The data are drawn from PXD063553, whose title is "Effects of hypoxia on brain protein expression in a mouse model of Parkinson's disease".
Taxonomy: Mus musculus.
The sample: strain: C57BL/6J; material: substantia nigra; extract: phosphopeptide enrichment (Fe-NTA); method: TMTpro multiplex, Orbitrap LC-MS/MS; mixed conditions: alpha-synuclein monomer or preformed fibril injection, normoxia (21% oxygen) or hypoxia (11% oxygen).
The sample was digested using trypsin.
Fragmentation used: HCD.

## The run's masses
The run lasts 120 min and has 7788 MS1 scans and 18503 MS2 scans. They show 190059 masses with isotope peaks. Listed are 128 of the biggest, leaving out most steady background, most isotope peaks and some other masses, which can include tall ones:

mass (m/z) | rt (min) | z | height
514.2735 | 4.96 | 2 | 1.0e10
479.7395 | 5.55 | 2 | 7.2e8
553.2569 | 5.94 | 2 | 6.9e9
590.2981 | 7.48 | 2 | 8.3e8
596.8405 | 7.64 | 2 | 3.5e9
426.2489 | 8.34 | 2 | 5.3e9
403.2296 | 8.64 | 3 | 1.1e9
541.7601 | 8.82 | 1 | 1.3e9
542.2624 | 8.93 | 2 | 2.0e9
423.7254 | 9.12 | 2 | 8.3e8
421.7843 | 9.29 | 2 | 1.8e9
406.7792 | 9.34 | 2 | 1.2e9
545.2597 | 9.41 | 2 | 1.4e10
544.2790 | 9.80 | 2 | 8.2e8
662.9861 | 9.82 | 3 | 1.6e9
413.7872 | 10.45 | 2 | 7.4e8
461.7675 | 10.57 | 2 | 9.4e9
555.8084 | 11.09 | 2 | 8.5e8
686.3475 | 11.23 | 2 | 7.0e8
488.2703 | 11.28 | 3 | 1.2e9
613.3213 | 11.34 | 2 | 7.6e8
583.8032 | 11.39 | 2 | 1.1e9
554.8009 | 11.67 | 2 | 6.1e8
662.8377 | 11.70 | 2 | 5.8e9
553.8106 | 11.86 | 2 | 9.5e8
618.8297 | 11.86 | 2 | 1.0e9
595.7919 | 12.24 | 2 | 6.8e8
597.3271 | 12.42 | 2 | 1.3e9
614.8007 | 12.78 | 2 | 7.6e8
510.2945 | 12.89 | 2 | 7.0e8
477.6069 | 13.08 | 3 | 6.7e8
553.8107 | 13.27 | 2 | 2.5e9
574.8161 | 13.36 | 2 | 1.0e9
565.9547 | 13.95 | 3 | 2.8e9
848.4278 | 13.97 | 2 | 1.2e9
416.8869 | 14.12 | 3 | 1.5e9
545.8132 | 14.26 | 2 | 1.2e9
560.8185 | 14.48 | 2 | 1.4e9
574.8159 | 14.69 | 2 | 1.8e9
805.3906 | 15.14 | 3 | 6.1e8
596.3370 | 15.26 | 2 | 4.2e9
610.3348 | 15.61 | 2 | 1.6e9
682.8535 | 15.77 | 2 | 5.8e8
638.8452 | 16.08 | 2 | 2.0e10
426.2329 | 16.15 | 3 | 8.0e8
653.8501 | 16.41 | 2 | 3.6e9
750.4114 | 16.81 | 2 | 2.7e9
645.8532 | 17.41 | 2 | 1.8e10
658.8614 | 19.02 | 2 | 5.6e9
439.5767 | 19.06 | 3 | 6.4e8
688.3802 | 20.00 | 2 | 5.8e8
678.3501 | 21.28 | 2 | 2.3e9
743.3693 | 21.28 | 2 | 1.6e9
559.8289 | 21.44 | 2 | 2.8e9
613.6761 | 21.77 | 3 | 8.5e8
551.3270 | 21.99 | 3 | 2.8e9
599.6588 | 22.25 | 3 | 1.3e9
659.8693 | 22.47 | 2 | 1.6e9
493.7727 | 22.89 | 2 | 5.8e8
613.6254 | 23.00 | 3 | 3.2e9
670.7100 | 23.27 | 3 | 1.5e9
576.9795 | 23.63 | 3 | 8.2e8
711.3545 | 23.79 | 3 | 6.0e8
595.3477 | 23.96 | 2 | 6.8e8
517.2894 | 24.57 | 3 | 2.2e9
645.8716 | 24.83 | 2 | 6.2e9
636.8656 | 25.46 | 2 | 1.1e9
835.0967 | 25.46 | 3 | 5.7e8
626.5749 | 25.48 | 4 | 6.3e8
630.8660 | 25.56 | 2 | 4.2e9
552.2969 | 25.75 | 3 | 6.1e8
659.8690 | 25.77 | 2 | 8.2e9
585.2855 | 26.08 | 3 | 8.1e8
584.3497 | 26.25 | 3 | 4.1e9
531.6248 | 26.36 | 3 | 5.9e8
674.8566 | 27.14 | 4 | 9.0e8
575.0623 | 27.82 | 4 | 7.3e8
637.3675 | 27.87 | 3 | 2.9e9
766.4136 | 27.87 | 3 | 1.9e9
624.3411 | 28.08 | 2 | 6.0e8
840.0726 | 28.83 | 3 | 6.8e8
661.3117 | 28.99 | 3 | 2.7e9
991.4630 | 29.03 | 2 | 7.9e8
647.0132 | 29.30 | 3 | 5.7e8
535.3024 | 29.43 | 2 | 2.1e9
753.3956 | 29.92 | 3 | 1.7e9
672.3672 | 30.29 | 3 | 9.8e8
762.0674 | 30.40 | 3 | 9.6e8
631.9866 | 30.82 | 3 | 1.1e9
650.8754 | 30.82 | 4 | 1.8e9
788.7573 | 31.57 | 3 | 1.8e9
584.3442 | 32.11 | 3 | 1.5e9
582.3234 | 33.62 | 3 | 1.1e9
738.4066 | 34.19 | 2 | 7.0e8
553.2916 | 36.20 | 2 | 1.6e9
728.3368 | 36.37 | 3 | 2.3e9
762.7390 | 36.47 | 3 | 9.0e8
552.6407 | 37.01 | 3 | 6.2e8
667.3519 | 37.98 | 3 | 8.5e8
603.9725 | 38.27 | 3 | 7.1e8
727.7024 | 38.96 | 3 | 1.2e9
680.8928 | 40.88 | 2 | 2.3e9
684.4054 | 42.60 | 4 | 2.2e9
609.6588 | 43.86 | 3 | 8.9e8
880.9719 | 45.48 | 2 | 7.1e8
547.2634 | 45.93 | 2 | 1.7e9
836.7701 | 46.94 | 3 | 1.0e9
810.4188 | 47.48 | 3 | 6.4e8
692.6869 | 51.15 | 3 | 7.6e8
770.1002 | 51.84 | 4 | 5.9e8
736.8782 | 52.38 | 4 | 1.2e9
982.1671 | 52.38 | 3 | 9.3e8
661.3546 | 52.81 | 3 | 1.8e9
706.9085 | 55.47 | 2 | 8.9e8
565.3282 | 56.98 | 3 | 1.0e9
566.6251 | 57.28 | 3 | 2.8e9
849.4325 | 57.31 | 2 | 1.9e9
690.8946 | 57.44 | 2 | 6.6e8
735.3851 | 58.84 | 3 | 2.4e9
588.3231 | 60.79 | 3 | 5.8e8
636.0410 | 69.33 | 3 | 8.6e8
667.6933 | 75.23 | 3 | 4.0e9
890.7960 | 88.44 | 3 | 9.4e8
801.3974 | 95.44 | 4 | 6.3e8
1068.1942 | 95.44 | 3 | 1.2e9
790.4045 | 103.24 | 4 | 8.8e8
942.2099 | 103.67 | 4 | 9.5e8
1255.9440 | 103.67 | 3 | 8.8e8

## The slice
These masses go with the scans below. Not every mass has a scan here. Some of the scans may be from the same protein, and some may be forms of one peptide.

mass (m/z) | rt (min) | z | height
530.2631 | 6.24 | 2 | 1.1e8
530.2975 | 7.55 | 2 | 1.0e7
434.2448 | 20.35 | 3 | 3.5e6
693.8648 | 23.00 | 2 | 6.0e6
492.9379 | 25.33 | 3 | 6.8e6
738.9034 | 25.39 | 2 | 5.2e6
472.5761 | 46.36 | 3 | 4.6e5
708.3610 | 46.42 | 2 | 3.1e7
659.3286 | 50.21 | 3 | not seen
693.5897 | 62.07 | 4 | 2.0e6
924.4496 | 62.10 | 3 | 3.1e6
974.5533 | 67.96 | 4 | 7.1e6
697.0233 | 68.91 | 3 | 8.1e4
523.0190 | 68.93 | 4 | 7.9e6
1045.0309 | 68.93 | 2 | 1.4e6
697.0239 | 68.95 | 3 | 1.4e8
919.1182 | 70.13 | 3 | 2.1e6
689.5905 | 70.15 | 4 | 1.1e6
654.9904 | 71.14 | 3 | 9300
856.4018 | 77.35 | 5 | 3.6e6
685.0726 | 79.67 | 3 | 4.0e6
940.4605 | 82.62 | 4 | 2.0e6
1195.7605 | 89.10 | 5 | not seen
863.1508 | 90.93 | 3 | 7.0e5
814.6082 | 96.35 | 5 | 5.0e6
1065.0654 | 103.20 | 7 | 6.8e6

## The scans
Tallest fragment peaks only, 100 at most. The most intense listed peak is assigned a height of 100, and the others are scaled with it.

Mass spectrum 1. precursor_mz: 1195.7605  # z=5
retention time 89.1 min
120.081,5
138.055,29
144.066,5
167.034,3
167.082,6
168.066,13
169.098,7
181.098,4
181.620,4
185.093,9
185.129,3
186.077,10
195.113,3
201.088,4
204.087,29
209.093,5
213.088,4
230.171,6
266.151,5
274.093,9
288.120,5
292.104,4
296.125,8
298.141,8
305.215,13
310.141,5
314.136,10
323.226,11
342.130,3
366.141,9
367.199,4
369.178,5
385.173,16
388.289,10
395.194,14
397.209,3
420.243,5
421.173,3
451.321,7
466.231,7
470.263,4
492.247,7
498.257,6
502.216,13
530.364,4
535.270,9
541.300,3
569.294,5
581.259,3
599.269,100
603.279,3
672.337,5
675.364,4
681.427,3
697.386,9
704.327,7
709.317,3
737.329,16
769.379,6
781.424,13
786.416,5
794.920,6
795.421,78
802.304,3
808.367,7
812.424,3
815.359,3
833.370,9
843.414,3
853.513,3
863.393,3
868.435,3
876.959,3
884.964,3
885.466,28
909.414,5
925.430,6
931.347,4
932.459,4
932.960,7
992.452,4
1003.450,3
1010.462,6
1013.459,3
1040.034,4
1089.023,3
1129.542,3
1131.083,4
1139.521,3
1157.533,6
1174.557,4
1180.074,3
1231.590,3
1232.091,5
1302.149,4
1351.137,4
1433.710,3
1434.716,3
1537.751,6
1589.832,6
Candidate sequences: not identified

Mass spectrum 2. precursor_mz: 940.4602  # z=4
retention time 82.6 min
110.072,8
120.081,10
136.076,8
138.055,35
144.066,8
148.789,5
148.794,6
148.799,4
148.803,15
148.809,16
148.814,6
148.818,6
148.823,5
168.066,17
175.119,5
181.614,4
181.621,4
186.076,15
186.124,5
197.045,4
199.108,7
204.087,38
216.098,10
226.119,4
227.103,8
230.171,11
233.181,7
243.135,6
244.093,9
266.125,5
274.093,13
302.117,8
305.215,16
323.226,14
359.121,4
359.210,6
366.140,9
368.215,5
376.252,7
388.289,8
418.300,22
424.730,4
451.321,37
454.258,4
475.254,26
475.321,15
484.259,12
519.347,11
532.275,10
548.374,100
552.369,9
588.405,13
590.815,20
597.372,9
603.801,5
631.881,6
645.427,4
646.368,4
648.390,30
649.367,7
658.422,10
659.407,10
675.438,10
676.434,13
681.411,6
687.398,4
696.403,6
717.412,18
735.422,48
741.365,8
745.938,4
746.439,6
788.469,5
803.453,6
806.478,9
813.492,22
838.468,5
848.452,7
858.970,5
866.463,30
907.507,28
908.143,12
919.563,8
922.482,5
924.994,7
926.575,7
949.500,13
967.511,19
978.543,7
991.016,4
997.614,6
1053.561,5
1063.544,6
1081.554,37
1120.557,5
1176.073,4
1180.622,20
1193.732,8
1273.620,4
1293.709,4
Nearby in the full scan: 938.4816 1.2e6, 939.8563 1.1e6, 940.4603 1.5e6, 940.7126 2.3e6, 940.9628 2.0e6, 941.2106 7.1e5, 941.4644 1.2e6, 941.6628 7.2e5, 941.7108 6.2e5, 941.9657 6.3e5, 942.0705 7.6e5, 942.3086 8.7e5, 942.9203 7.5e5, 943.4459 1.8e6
Candidate sequences:
- (tmtpro)-LTESMTNVLEGDSMDQDVES(ph)PVAIHQPK(tmtpro) [firm]
Protein: G protein-activated inward rectifier potassium channel 2 (Kcnj6, P48542)
Peak assignments: 110.072 = imm. H; 216.098 = internal-TN; 226.119 = internal-QP; 243.135 = internal-LE; 244.093 = internal-DQ; 266.125 = internal-HQ; 305.215 = tag ion; 359.121 = internal-DQD; 418.300 = b1; 451.321 = y1; 519.347 = b2; 548.374 = y2; 597.372 = y8²⁺; 631.881 = y9-H3PO4²⁺; 646.368 = internal-PVAIHQ; 648.390 = b3; 658.422 = y3-H2O; 659.407 = y3-NH3; 676.434 = y3; 696.403 = y10-H3PO4²⁺; 717.412 = b4-H2O; 735.422 = b4; 745.938 = y11-H3PO4²⁺; 746.439 = y11-H3PO4²⁺ iso1; 803.453 = y12-H3PO4²⁺; 813.492 = y4; 838.468 = a5; 848.452 = b5-H2O; 866.463 = b5; 924.994 = y14-H3PO4²⁺; 926.575 = y5; 949.500 = b6-H2O; 967.511 = b6; 997.614 = y6; 1053.561 = a7; 1063.544 = b7-H2O; 1081.554 = b7; 1180.622 = b8; 1193.732 = y8; 1293.709 = b9

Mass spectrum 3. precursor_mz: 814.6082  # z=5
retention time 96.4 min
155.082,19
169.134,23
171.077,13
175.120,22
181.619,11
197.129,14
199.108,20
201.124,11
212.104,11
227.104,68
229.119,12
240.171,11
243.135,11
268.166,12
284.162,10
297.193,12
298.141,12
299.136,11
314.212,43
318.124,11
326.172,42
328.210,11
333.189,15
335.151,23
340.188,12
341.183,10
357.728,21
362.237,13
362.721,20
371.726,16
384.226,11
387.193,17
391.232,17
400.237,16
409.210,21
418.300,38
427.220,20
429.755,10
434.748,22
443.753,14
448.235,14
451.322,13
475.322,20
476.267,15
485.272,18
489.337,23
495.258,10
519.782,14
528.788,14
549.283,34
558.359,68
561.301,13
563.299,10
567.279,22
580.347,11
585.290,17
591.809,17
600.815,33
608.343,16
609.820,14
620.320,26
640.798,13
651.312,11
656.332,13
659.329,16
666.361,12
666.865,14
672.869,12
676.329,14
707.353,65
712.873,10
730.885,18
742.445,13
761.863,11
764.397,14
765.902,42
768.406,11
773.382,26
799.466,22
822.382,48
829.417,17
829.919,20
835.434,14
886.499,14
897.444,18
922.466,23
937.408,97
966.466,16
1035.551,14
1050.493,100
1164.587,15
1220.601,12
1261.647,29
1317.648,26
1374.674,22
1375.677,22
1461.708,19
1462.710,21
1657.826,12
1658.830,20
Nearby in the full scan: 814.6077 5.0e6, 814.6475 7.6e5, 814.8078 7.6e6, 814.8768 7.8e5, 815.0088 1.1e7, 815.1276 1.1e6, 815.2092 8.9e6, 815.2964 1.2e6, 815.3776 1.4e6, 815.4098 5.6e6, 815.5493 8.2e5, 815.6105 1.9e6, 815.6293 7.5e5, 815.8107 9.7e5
Candidate sequences:
- (tmtpro)-LAS(ph)PSGSTSSGLEVVAPEVTSAPVSGPGILDDSATIC(cam)R [firm]
Protein: Transcription intermediary factor 1-beta (Trim28, Q62318)
Peak assignments: 175.120 = y1; 212.104 = internal-GPG; 268.166 = internal-VAP; 284.162 = internal-PVS; 298.141 = internal-APE; 299.136 = internal-SGPG; 318.124 = y2-NH3; 326.172 = internal-PEV; 335.151 = y2; 341.183 = internal-PVSG; 418.300 = b1; 427.220 = internal-PEVT; 448.235 = y3; 489.337 = b2; 495.258 = internal-PVSGPG; 549.283 = y4; 558.359 = b3-H3PO4; 585.290 = internal-PEVTSA; 620.320 = y5; 656.332 = b3; 659.329 = y12²⁺; 707.353 = y6; 742.445 = b5-H3PO4; 799.466 = b6-H3PO4; 822.382 = y7; 829.417 = y16²⁺; 829.919 = y16²⁺ iso1; 886.499 = b7-H3PO4; 897.444 = b6; 937.408 = y8; 966.466 = b7-H2O; 1050.493 = y9; 1220.601 = y11; 1317.648 = y12; 1374.674 = y13; 1375.677 = y13 iso1; 1461.708 = y14; 1462.710 = y14 iso1; 1658.830 = y34²⁺

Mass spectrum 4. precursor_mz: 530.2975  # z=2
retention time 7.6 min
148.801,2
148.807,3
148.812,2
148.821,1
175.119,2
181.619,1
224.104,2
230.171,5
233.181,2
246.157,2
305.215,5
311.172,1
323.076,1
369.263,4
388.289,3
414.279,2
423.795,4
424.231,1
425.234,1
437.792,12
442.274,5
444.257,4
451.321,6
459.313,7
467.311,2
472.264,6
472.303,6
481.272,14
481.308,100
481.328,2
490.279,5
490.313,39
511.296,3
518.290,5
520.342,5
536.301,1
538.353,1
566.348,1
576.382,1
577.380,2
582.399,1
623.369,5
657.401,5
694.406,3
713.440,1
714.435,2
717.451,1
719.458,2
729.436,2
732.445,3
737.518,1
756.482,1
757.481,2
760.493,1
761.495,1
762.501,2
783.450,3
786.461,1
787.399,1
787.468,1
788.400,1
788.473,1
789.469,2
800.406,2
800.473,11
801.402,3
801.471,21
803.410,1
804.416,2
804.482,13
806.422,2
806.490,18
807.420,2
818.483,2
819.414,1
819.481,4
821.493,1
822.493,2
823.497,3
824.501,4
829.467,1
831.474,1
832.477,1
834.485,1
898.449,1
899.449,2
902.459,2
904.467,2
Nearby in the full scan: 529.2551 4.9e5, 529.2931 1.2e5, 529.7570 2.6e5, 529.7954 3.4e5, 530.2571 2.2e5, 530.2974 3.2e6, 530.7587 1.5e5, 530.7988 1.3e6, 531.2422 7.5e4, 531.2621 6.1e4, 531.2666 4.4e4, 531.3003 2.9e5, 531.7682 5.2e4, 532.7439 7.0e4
Candidate sequences:
- (tmtpro)-HSSTPAR [tentative]
Protein: Targeting protein for Xklp2 (Tpx2, A2APB8), if the peptide is right
Peak assignments: 175.119 = y1; 246.157 = y2; 305.215 = tag ion; 414.279 = a1; 442.274 = b1; 444.257 = y4; 511.296 = b2-H2O

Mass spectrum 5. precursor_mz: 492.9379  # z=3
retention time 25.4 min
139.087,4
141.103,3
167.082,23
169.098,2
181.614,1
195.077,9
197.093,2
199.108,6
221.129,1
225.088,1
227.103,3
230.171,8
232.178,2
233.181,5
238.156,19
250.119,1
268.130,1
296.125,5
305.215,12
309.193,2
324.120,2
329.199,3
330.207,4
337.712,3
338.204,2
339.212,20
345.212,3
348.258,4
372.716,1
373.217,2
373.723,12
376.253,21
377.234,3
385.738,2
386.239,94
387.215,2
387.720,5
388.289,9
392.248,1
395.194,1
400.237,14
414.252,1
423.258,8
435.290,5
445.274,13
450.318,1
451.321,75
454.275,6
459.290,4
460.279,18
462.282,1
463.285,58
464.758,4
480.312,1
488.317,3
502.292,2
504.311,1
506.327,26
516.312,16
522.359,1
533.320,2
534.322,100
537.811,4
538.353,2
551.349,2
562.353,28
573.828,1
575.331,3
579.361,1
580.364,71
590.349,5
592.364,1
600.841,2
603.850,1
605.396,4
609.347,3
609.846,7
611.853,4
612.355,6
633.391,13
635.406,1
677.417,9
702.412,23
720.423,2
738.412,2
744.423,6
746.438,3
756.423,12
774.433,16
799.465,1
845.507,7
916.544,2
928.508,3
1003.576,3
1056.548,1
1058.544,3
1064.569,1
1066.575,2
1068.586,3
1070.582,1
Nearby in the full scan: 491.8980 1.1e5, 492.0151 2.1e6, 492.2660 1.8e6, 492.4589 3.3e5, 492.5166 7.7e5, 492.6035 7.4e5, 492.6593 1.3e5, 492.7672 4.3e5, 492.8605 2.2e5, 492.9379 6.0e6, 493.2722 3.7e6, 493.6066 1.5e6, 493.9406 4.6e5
Candidate sequences:
- (tmtpro)-ASAVS(ph)PEK(tmtpro) [firm]
Protein: Treacle protein (Tcof1, O08784)
Peak assignments: 199.108 = internal-PE-CO; 227.103 = internal-PE; 305.215 = tag ion; 330.207 = y3-H2O²⁺; 339.212 = y3²⁺; 348.258 = a1; 373.723 = y4-H3PO4²⁺; 376.253 = b1; 423.258 = y5-H3PO4²⁺; 435.290 = a2; 445.274 = b2-H2O; 451.321 = y1; 460.279 = prec-H3PO4³⁺; 463.285 = b2; 502.292 = y7-H3PO4²⁺; 506.327 = a3; 516.312 = b3-H2O; 534.322 = b3; 562.353 = y2-H2O; 580.364 = y2; 605.396 = a4; 633.391 = b4; 677.417 = y3; 702.412 = b5-H3PO4; 746.438 = y4-H3PO4; 799.465 = b6-H3PO4; 845.507 = y5-H3PO4; 916.544 = y6-H3PO4; 928.508 = b7-H3PO4; 1003.576 = y7-H3PO4

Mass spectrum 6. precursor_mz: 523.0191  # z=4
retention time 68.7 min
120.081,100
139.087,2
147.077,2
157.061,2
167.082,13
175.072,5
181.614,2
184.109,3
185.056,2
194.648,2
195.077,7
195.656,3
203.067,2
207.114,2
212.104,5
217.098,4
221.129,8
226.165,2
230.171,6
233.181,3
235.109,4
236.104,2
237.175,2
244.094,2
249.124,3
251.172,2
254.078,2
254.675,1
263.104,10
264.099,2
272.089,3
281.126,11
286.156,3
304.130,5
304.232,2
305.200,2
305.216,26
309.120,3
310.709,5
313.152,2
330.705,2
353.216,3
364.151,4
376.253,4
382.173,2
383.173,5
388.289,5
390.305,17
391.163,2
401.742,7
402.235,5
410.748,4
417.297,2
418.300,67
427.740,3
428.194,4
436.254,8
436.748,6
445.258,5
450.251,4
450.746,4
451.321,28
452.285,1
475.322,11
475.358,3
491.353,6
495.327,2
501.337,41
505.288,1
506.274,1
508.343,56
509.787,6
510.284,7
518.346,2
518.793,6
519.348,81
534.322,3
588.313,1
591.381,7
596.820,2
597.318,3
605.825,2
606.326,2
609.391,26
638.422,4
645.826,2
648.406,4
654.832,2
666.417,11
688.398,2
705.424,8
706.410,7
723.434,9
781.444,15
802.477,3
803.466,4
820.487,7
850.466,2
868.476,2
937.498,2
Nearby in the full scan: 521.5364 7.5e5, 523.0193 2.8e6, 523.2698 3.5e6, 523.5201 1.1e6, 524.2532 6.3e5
Candidate sequences:
- (tmtpro)-LTFDSSFS(ph)PNTGK(tmtpro) [good]
Protein: Non-selective voltage-gated ion channel VDAC1 (Vdac1, Q60932)
Peak assignments: 120.081 = imm. F; 147.077 = internal-SS-CO; 157.061 = internal-SS-H2O; 175.072 = internal-SS; 184.109 = internal-PN-CO; 185.056 = internal-DS-H2O; 203.067 = internal-DS; 207.114 = internal-SF-CO; 212.104 = internal-PN; 217.098 = internal-SF-H2O; 221.129 = internal-TF-CO; 226.165 = y1²⁺; 235.109 = internal-SF; 249.124 = internal-TF; 254.675 = y2²⁺; 263.104 = internal-FD; 305.200 = y3²⁺; 305.216 = tag ion; 313.152 = internal-PNT; 353.216 = y4-H2O²⁺; 364.151 = internal-TFD; 390.305 = a1; 401.742 = y5-H2O²⁺; 402.235 = y5-NH3²⁺; 410.748 = y5²⁺; 418.300 = b1; 445.258 = y6-H3PO4²⁺; 451.321 = y1; 491.353 = a2; 501.337 = b2-H2O; 508.343 = y2; 518.793 = y7-H3PO4²⁺; 519.348 = b2; 591.381 = y3-H2O; 605.825 = y9-H3PO4²⁺; 606.326 = y9-H3PO4²⁺ iso1; 609.391 = y3; 638.422 = a3; 648.406 = b3-H2O; 666.417 = b3; 705.424 = y4-H2O; 706.410 = y4-NH3; 723.434 = y4; 781.444 = b4; 802.477 = y5-H2O; 803.466 = y5-NH3; 820.487 = y5; 850.466 = b5-H2O; 868.476 = b5; 937.498 = b6-H2O

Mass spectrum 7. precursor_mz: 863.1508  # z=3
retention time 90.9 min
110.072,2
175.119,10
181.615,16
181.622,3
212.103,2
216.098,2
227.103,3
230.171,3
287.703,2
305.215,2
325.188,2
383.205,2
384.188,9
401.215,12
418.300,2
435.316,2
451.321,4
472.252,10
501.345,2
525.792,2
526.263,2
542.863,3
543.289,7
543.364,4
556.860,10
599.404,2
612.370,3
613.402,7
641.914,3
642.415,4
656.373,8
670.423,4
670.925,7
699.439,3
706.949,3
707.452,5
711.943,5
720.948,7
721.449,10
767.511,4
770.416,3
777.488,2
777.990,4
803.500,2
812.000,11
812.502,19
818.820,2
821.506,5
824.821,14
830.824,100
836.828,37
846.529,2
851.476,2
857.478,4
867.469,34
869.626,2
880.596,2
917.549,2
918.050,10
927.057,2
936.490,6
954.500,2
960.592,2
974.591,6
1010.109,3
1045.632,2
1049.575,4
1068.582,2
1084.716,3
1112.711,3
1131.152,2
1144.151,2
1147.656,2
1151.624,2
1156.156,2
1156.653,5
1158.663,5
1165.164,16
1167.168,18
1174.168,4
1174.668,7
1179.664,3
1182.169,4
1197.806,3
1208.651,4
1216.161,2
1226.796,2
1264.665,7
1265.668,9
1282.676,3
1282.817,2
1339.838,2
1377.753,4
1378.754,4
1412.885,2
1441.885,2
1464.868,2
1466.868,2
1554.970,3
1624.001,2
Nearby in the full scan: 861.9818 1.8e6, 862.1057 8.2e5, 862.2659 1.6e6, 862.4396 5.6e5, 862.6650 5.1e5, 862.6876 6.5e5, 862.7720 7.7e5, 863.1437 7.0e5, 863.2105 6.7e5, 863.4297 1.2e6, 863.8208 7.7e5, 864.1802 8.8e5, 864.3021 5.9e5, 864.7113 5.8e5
Candidate sequences:
- (tmtpro)-LRPLLSQLGGTLS(ph)PNLAAPER [firm]
Protein: Rho guanine nucleotide exchange factor 1 (Arhgef1, Q61210)
Peak assignments: 175.119 = y1; 216.098 = internal-GGT; 287.703 = b2²⁺; 305.215 = tag ion; 325.188 = internal-PNL; 383.205 = y3-H2O; 384.188 = y3-NH3; 401.215 = y3; 418.300 = b1; 472.252 = y4; 526.263 = y5-NH3; 543.289 = y5; 556.860 = b7²⁺; 613.402 = b8²⁺; 641.914 = b9²⁺; 642.415 = b9²⁺ iso1; 656.373 = y6; 670.423 = b10²⁺; 670.925 = b10²⁺ iso1; 711.943 = b11-H2O²⁺; 720.948 = b11²⁺; 721.449 = b11²⁺ iso1; 767.511 = b4-NH3; 770.416 = y7; 777.488 = b12²⁺; 812.000 = b13-H3PO4²⁺; 812.502 = b13-H3PO4²⁺ iso1; 857.478 = prec-NH3³⁺; 867.469 = y8; 880.596 = b5-NH3; 917.549 = b15-H3PO4²⁺; 936.490 = y9-H3PO4; 1049.575 = y10-H3PO4; 1084.716 = a7; 1112.711 = b7; 1264.665 = y13-H3PO4; 1265.668 = y13-H3PO4 iso1; 1282.817 = b9; 1339.838 = b10; 1377.753 = y14-H3PO4; 1378.754 = y14-H3PO4 iso1

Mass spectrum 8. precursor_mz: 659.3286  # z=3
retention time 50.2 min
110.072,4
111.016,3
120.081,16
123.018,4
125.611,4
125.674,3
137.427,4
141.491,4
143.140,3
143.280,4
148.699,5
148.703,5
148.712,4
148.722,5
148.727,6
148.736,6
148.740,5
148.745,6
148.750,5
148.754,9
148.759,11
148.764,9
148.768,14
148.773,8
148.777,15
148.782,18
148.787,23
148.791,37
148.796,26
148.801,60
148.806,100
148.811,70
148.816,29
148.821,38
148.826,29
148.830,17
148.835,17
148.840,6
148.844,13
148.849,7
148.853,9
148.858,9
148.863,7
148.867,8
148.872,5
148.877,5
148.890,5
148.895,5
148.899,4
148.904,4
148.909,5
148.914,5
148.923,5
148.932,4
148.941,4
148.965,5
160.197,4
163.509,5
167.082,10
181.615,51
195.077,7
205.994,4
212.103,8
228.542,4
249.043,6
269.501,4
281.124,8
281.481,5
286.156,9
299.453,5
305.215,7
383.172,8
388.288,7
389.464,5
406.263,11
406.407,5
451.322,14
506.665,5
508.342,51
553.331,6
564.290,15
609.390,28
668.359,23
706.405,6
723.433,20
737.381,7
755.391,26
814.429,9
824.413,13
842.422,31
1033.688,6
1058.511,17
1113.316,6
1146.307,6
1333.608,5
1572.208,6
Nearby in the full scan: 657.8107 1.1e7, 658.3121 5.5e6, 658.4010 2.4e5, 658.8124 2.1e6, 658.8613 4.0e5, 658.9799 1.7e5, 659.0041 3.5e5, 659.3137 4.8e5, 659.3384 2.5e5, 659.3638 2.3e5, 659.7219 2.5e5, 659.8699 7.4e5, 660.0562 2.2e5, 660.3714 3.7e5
Relative to scan 6, this peptide measures about 113.08 Da lighter. Shared peaks include that scan's y1, y2, y3 and y4. Shifted by that mass: scan 6's b2 to 406.263 (b1 here), b3 to 553.331 (b2 here), b4 to 668.359 (b3 here), b5 to 755.391 (b4 here).
Candidate sequences:
- (tmtpro)-TFDSSFS(ph)PNTGK(tmtpro) [firm]
Protein: Non-selective voltage-gated ion channel VDAC1 (Vdac1, Q60932)
Peak assignments: 120.081 = imm. F; 305.215 = tag ion; 406.263 = b1; 451.322 = y1; 508.342 = y2; 553.331 = b2; 609.390 = y3; 668.359 = b3; 706.405 = y4-NH3; 723.433 = y4; 737.381 = b4-H2O; 755.391 = b4; 814.429 = a5; 824.413 = b5-H2O; 842.422 = b5; 1058.511 = b7-H3PO4

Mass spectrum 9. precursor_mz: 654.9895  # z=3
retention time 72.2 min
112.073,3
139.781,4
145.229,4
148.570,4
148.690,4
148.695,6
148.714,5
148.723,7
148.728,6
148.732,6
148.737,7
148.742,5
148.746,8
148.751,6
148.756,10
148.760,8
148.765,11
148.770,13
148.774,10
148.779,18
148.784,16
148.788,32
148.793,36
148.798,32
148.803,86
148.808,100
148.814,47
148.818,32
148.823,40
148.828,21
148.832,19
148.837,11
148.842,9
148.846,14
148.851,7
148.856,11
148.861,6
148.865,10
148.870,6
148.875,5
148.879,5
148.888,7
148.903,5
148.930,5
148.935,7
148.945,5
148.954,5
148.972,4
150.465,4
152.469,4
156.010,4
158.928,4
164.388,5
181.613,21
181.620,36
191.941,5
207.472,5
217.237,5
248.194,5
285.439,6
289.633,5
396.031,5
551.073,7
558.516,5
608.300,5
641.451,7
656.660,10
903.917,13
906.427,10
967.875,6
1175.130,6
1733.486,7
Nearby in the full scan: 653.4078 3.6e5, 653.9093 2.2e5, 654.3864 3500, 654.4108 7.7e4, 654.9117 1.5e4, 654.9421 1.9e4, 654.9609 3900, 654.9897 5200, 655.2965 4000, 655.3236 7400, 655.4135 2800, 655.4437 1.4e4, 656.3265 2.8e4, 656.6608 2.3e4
Candidate sequences: no confident match

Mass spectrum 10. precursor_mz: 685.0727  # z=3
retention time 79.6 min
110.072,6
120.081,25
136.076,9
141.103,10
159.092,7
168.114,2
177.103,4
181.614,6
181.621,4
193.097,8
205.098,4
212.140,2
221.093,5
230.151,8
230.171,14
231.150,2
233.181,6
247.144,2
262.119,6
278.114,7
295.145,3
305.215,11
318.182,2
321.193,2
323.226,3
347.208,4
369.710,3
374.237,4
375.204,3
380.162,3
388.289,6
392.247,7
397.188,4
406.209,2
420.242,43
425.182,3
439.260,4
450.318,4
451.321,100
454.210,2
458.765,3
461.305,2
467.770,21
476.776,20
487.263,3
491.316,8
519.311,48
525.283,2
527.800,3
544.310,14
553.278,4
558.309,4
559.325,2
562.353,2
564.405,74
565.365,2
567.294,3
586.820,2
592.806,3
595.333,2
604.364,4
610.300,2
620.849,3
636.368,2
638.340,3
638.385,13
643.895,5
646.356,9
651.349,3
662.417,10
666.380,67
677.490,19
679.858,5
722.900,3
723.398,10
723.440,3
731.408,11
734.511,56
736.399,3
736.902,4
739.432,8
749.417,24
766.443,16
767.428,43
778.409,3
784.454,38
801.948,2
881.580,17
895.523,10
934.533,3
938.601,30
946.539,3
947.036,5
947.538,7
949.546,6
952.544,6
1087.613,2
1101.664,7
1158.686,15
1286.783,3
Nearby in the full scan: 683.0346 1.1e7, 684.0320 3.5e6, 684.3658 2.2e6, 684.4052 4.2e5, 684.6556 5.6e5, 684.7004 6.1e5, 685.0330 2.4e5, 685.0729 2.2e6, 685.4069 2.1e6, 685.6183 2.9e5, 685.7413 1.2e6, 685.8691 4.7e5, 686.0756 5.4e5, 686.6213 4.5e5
Candidate sequences:
- DVFTK(tmtpro)GYGFGLIK(tmtpro) [firm]
Protein: Non-selective voltage-gated ion channel VDAC1 (Vdac1, Q60932)
Peak assignments: 120.081 = imm. F; 136.076 = imm. Y; 177.103 = internal-GF-CO; 193.097 = internal-GY-CO; 205.098 = internal-GF; 221.093 = internal-GY; 247.144 = internal-VF; 262.119 = internal-GFG; 278.114 = internal-GYG; 305.215 = tag ion; 318.182 = internal-FGL; 375.204 = internal-GFGL; 425.182 = internal-GYGF; 439.260 = b5-H2O²⁺; 451.321 = y1; 467.770 = b6-H2O²⁺; 476.776 = b6²⁺; 558.309 = b7²⁺; 564.405 = y2; 586.820 = b8²⁺; 651.349 = b9-H2O²⁺; 677.490 = y3; 679.858 = b10-H2O²⁺; 734.511 = y4; 736.399 = b11-H2O²⁺; 736.902 = b11-H2O²⁺ iso1; 801.948 = b12²⁺; 881.580 = y5; 895.523 = b5; 934.533 = b6-H2O; 938.601 = y6; 952.544 = b6; 1101.664 = y7; 1158.686 = y8

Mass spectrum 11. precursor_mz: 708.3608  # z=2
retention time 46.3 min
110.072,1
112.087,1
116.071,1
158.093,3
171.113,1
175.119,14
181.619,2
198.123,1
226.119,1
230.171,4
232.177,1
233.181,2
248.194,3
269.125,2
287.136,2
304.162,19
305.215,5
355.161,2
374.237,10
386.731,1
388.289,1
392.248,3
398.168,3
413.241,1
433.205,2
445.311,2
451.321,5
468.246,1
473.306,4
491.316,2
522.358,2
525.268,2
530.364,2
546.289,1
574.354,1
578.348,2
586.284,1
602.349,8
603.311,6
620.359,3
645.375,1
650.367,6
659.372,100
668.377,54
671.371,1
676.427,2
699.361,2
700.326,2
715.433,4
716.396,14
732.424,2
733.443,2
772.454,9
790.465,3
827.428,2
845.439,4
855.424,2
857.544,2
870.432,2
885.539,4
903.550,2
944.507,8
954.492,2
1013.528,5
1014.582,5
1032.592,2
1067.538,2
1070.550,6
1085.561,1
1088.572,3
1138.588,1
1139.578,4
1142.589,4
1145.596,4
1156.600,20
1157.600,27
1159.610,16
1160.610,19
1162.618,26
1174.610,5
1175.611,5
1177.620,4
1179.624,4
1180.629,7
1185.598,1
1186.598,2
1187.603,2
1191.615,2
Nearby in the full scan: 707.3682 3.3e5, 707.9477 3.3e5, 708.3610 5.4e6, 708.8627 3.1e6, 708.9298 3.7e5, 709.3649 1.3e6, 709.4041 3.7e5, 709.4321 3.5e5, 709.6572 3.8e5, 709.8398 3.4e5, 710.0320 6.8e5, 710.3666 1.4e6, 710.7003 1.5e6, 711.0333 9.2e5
Candidate sequences:
- (tmtpro)-S(ph)VELGLEER [firm]
Protein: Adenylate cyclase type 5 (Adcy5, P84309)
Peak assignments: 112.087 = imm. R-NH3; 158.093 = y1-NH3; 171.113 = internal-LG; 175.119 = y1; 287.136 = y2-NH3; 304.162 = y2; 305.215 = tag ion; 413.241 = internal-ELGL; 433.205 = y3; 473.306 = b2-H3PO4; 546.289 = y4; 586.284 = y5-NH3; 602.349 = b3-H3PO4; 603.311 = y5; 659.372 = prec-H3PO4²⁺; 699.361 = prec-H2O²⁺; 700.326 = b3; 715.433 = b4-H3PO4; 716.396 = y6; 772.454 = b5-H3PO4; 827.428 = y7-H2O; 845.439 = y7; 870.432 = b5; 885.539 = b6-H3PO4; 944.507 = y8; 1014.582 = b7-H3PO4

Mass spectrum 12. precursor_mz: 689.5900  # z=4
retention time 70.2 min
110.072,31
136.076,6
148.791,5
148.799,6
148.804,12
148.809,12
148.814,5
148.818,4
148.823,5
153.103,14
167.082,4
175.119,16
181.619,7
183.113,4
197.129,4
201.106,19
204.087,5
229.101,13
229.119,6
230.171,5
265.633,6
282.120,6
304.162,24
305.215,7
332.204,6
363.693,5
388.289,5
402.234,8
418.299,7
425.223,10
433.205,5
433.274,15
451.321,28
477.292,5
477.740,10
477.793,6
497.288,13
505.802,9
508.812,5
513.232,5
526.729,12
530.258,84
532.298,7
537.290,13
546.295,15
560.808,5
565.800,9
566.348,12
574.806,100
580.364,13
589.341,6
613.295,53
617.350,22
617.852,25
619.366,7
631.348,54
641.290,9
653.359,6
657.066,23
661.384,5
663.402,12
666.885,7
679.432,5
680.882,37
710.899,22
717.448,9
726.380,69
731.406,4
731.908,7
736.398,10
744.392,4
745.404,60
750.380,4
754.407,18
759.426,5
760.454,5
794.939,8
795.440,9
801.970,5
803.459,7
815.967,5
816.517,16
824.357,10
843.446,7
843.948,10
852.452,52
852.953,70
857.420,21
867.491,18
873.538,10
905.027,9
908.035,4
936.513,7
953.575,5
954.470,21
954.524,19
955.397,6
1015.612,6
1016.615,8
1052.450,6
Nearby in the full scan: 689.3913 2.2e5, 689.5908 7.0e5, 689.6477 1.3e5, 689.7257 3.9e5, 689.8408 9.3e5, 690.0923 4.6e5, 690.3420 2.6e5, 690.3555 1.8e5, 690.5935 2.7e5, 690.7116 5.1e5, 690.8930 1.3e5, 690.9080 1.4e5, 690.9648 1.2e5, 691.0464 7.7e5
Candidate sequences:
- (tmtpro)-QYGTISHGIVEVDPMLT(ph)PEER [firm]
Protein: Amyloid beta precursor like protein 2 (Aplp2, Q06335)
Peak assignments: 110.072 = imm. H; 136.076 = imm. Y; 175.119 = y1; 201.106 = internal-PM-CO; 229.101 = internal-PM; 229.119 = internal-VE; 265.633 = y4²⁺; 282.120 = internal-SHG; 304.162 = y2; 305.215 = tag ion; 363.693 = y6-H3PO4²⁺; 433.205 = y3; 433.274 = b1; 477.740 = y8-H3PO4²⁺; 513.232 = y4-NH3; 526.729 = y8²⁺; 530.258 = y4; 537.290 = b7-H2O²⁺; 546.295 = b7²⁺; 565.800 = b8-H2O²⁺; 574.806 = b8²⁺; 613.295 = y5-H3PO4; 631.348 = b9²⁺; 653.359 = b3; 680.882 = b10²⁺; 726.380 = y6-H3PO4; 736.398 = b4-H2O; 745.404 = b11²⁺; 754.407 = b4; 794.939 = b12²⁺; 795.440 = b12²⁺ iso1; 824.357 = y6; 843.446 = b13-H2O²⁺; 843.948 = b13-H2O²⁺ iso1; 852.452 = b13²⁺; 852.953 = b13²⁺ iso1; 857.420 = y7-H3PO4; 867.491 = b5; 936.513 = b6-H2O; 954.470 = y8-H3PO4; 954.524 = b6; 955.397 = y7; 1052.450 = y8

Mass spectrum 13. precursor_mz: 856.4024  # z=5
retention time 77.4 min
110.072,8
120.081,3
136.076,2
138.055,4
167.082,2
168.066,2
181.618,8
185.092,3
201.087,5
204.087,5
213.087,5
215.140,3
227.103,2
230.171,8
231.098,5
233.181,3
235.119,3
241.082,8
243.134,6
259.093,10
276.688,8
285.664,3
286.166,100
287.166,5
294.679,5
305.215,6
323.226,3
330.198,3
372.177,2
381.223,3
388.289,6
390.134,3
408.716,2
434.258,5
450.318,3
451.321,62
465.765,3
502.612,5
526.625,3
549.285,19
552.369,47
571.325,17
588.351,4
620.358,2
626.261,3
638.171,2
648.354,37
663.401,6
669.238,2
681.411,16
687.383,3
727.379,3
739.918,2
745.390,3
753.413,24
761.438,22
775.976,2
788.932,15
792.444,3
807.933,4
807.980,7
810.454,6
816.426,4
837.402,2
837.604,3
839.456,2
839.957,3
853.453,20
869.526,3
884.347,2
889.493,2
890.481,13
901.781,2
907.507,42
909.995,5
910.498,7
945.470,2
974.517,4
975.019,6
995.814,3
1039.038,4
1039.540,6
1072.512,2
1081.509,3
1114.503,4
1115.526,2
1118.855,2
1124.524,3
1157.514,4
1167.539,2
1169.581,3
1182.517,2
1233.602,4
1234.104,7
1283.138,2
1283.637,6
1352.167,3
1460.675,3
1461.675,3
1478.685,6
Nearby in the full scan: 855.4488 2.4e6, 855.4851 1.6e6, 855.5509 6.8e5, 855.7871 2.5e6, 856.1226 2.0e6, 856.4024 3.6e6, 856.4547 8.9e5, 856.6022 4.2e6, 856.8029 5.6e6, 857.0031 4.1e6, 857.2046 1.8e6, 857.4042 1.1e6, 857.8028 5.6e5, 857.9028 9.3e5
Candidate sequences: no reliable match

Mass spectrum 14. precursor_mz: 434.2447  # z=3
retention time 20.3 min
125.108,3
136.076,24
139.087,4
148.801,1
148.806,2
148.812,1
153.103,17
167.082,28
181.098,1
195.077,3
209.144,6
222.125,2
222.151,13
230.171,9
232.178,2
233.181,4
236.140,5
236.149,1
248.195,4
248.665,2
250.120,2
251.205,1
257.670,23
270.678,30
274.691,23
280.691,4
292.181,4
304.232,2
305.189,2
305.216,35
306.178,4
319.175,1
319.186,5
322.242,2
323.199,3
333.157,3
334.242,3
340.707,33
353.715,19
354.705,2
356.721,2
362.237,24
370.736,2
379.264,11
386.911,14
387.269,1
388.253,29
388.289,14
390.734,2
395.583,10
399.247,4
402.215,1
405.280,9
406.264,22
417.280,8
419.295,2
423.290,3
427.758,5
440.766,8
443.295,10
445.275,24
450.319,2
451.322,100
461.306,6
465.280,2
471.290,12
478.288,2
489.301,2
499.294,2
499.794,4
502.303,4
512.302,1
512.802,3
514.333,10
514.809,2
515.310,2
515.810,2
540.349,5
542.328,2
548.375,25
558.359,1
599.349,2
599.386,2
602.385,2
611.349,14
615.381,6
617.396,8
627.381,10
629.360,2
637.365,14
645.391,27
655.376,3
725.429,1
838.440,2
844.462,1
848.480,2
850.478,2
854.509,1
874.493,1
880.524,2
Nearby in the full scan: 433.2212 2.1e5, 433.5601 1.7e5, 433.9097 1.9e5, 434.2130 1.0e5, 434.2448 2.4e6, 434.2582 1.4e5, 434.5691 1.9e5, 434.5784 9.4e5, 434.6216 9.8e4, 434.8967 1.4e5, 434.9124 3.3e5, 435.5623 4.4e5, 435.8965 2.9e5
Candidate sequences:
- (tmtpro)-GGSC(cam)SPK(tmtpro) [fair]
Protein: Complement C4-A (C4a, A0AAQ4VMX2) (or a close relative), if the peptide is right
Peak assignments: 274.691 = y2²⁺; 305.216 = tag ion; 334.242 = a1; 362.237 = b1; 451.322 = y1; 478.288 = a3; 548.375 = y2; 617.396 = y3-H2O

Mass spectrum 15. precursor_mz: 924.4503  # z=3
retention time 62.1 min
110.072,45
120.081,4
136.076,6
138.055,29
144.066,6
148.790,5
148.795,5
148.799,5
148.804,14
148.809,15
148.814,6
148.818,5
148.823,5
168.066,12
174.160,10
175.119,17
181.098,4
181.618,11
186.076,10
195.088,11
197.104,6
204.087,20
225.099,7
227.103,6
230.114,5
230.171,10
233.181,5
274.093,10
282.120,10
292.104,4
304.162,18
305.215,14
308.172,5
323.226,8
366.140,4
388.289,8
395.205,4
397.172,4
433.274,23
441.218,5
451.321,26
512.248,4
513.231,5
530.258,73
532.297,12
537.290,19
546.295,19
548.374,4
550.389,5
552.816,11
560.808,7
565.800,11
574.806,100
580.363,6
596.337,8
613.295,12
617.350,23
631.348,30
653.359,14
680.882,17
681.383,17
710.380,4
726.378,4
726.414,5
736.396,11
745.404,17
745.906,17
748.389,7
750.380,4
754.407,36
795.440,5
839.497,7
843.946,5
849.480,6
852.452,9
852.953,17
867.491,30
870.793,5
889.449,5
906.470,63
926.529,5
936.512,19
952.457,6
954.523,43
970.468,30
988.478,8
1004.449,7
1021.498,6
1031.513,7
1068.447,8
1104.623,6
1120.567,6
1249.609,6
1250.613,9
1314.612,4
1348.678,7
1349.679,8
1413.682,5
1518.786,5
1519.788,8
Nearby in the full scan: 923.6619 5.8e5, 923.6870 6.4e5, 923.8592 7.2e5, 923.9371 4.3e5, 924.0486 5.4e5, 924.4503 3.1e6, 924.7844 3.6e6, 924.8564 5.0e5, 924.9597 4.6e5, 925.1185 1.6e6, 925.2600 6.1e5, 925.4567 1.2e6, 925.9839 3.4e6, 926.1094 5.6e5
Against scan 12, this peptide measures about 16.00 Da heavier. Recurring here: that scan's b8²⁺, b9²⁺, b10²⁺, b11²⁺, b13²⁺, y1, y2 and y4. Moved by the same mass: that scan's y8 to 1068.447.
Candidate sequences:
- (tmtpro)-QYGTISHGIVEVDPM(ox)LT(ph)PEER [firm]
Protein: Amyloid beta precursor like protein 2 (Aplp2, Q06335)
Peak assignments: 110.072 = imm. H; 136.076 = imm. Y; 175.119 = y1; 195.088 = internal-HG; 197.104 = internal-SH-CO; 225.099 = internal-SH; 227.103 = internal-PE; 282.120 = internal-SHG; 304.162 = y2; 305.215 = tag ion; 308.172 = internal-HGI; 395.205 = internal-ISHG; 433.274 = b1; 512.248 = y4-H2O; 513.231 = y4-NH3; 530.258 = y4; 537.290 = b7-H2O²⁺; 546.295 = b7²⁺; 565.800 = b8-H2O²⁺; 574.806 = b8²⁺; 596.337 = b2; 613.295 = y5-H3PO4; 631.348 = b9²⁺; 653.359 = b3; 680.882 = b10²⁺; 681.383 = b10²⁺ iso1; 726.378 = y6-H3PO4; 726.414 = a4; 736.396 = b4-H2O; 745.404 = b11²⁺; 745.906 = b11²⁺ iso1; 754.407 = b4; 839.497 = a5; 843.946 = b13-NH3²⁺; 849.480 = b5-H2O; 852.452 = b13²⁺; 852.953 = b13²⁺ iso1; 867.491 = b5; 926.529 = a6; 936.512 = b6-H2O; 954.523 = b6; 970.468 = y8-H3PO4; 1004.449 = y8-CH4SO; 1068.447 = y8

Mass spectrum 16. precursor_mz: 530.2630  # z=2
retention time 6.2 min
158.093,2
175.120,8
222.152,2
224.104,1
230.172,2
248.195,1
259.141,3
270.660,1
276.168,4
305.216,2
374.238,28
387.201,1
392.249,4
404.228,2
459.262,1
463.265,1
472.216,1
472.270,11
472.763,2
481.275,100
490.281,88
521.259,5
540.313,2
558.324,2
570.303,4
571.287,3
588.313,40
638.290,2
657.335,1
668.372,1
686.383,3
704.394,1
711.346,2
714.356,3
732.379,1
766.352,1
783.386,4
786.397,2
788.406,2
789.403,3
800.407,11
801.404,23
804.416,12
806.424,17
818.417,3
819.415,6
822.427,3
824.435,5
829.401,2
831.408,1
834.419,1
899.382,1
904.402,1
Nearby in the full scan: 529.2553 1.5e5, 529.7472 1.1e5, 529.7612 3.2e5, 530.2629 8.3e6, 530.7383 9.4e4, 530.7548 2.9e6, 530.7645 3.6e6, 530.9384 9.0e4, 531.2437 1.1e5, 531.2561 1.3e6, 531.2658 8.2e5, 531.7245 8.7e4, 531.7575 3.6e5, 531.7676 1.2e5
Candidate sequences: no reliable match

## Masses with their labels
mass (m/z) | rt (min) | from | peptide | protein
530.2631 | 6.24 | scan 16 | unlabelled | -
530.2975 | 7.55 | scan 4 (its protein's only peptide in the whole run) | (tmtpro)-HSSTPAR (only a guess) | Tpx2, if the peptide is right (rests on one peptide)
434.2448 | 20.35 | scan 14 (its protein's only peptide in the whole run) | (tmtpro)-GGSC(cam)SPK(tmtpro) (uncertain) | C4a (or a close relative), if the peptide is right (rests on one peptide)
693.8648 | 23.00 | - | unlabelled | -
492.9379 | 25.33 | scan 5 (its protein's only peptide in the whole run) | (tmtpro)-ASAVS(ph)PEK(tmtpro) | Tcof1 (rests on one peptide)
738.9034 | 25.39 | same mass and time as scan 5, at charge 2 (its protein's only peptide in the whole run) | (tmtpro)-ASAVS(ph)PEK(tmtpro) | Tcof1 (rests on one peptide)
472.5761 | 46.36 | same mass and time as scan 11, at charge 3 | (tmtpro)-S(ph)VELGLEER | Adcy5
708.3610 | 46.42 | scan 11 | (tmtpro)-S(ph)VELGLEER | Adcy5
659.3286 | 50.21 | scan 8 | (tmtpro)-TFDSSFS(ph)PNTGK(tmtpro) | Vdac1
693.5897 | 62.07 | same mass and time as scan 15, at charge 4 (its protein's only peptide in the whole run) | (tmtpro)-QYGTISHGIVEVDPM(ox)LT(ph)PEER | Aplp2 (rests on one peptide)
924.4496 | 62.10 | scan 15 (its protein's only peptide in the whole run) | (tmtpro)-QYGTISHGIVEVDPM(ox)LT(ph)PEER | Aplp2 (rests on one peptide)
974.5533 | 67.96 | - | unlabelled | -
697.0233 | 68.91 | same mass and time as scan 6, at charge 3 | (tmtpro)-LTFDSSFS(ph)PNTGK(tmtpro) | Vdac1
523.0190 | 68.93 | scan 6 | (tmtpro)-LTFDSSFS(ph)PNTGK(tmtpro) | Vdac1
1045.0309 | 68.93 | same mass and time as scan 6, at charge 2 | (tmtpro)-LTFDSSFS(ph)PNTGK(tmtpro) | Vdac1
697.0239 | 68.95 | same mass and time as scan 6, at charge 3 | (tmtpro)-LTFDSSFS(ph)PNTGK(tmtpro) | Vdac1
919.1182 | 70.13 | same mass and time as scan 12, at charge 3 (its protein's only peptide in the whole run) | (tmtpro)-QYGTISHGIVEVDPMLT(ph)PEER | Aplp2 (rests on one peptide)
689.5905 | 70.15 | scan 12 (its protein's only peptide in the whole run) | (tmtpro)-QYGTISHGIVEVDPMLT(ph)PEER | Aplp2 (rests on one peptide)
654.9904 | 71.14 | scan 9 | unlabelled | -
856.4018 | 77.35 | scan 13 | unlabelled | -
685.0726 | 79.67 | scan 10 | DVFTK(tmtpro)GYGFGLIK(tmtpro) | Vdac1
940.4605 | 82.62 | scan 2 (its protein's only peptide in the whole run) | (tmtpro)-LTESMTNVLEGDSMDQDVES(ph)PVAIHQPK(tmtpro) | Kcnj6 (rests on one peptide)
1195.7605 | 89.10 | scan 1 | unlabelled | -
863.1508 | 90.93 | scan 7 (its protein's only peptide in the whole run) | (tmtpro)-LRPLLSQLGGTLS(ph)PNLAAPER | Arhgef1 (rests on one peptide)
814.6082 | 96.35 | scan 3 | (tmtpro)-LAS(ph)PSGSTSSGLEVVAPEVTSAPVSGPGILDDSATIC(cam)R | Trim28
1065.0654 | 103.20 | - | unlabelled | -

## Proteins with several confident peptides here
- Scans 6, 8 and 10: 3 peptides of Non-selective voltage-gated ion channel VDAC1 (Vdac1, Q60932). These scans cover residues 29-41 and 110-122 of its 296 residues.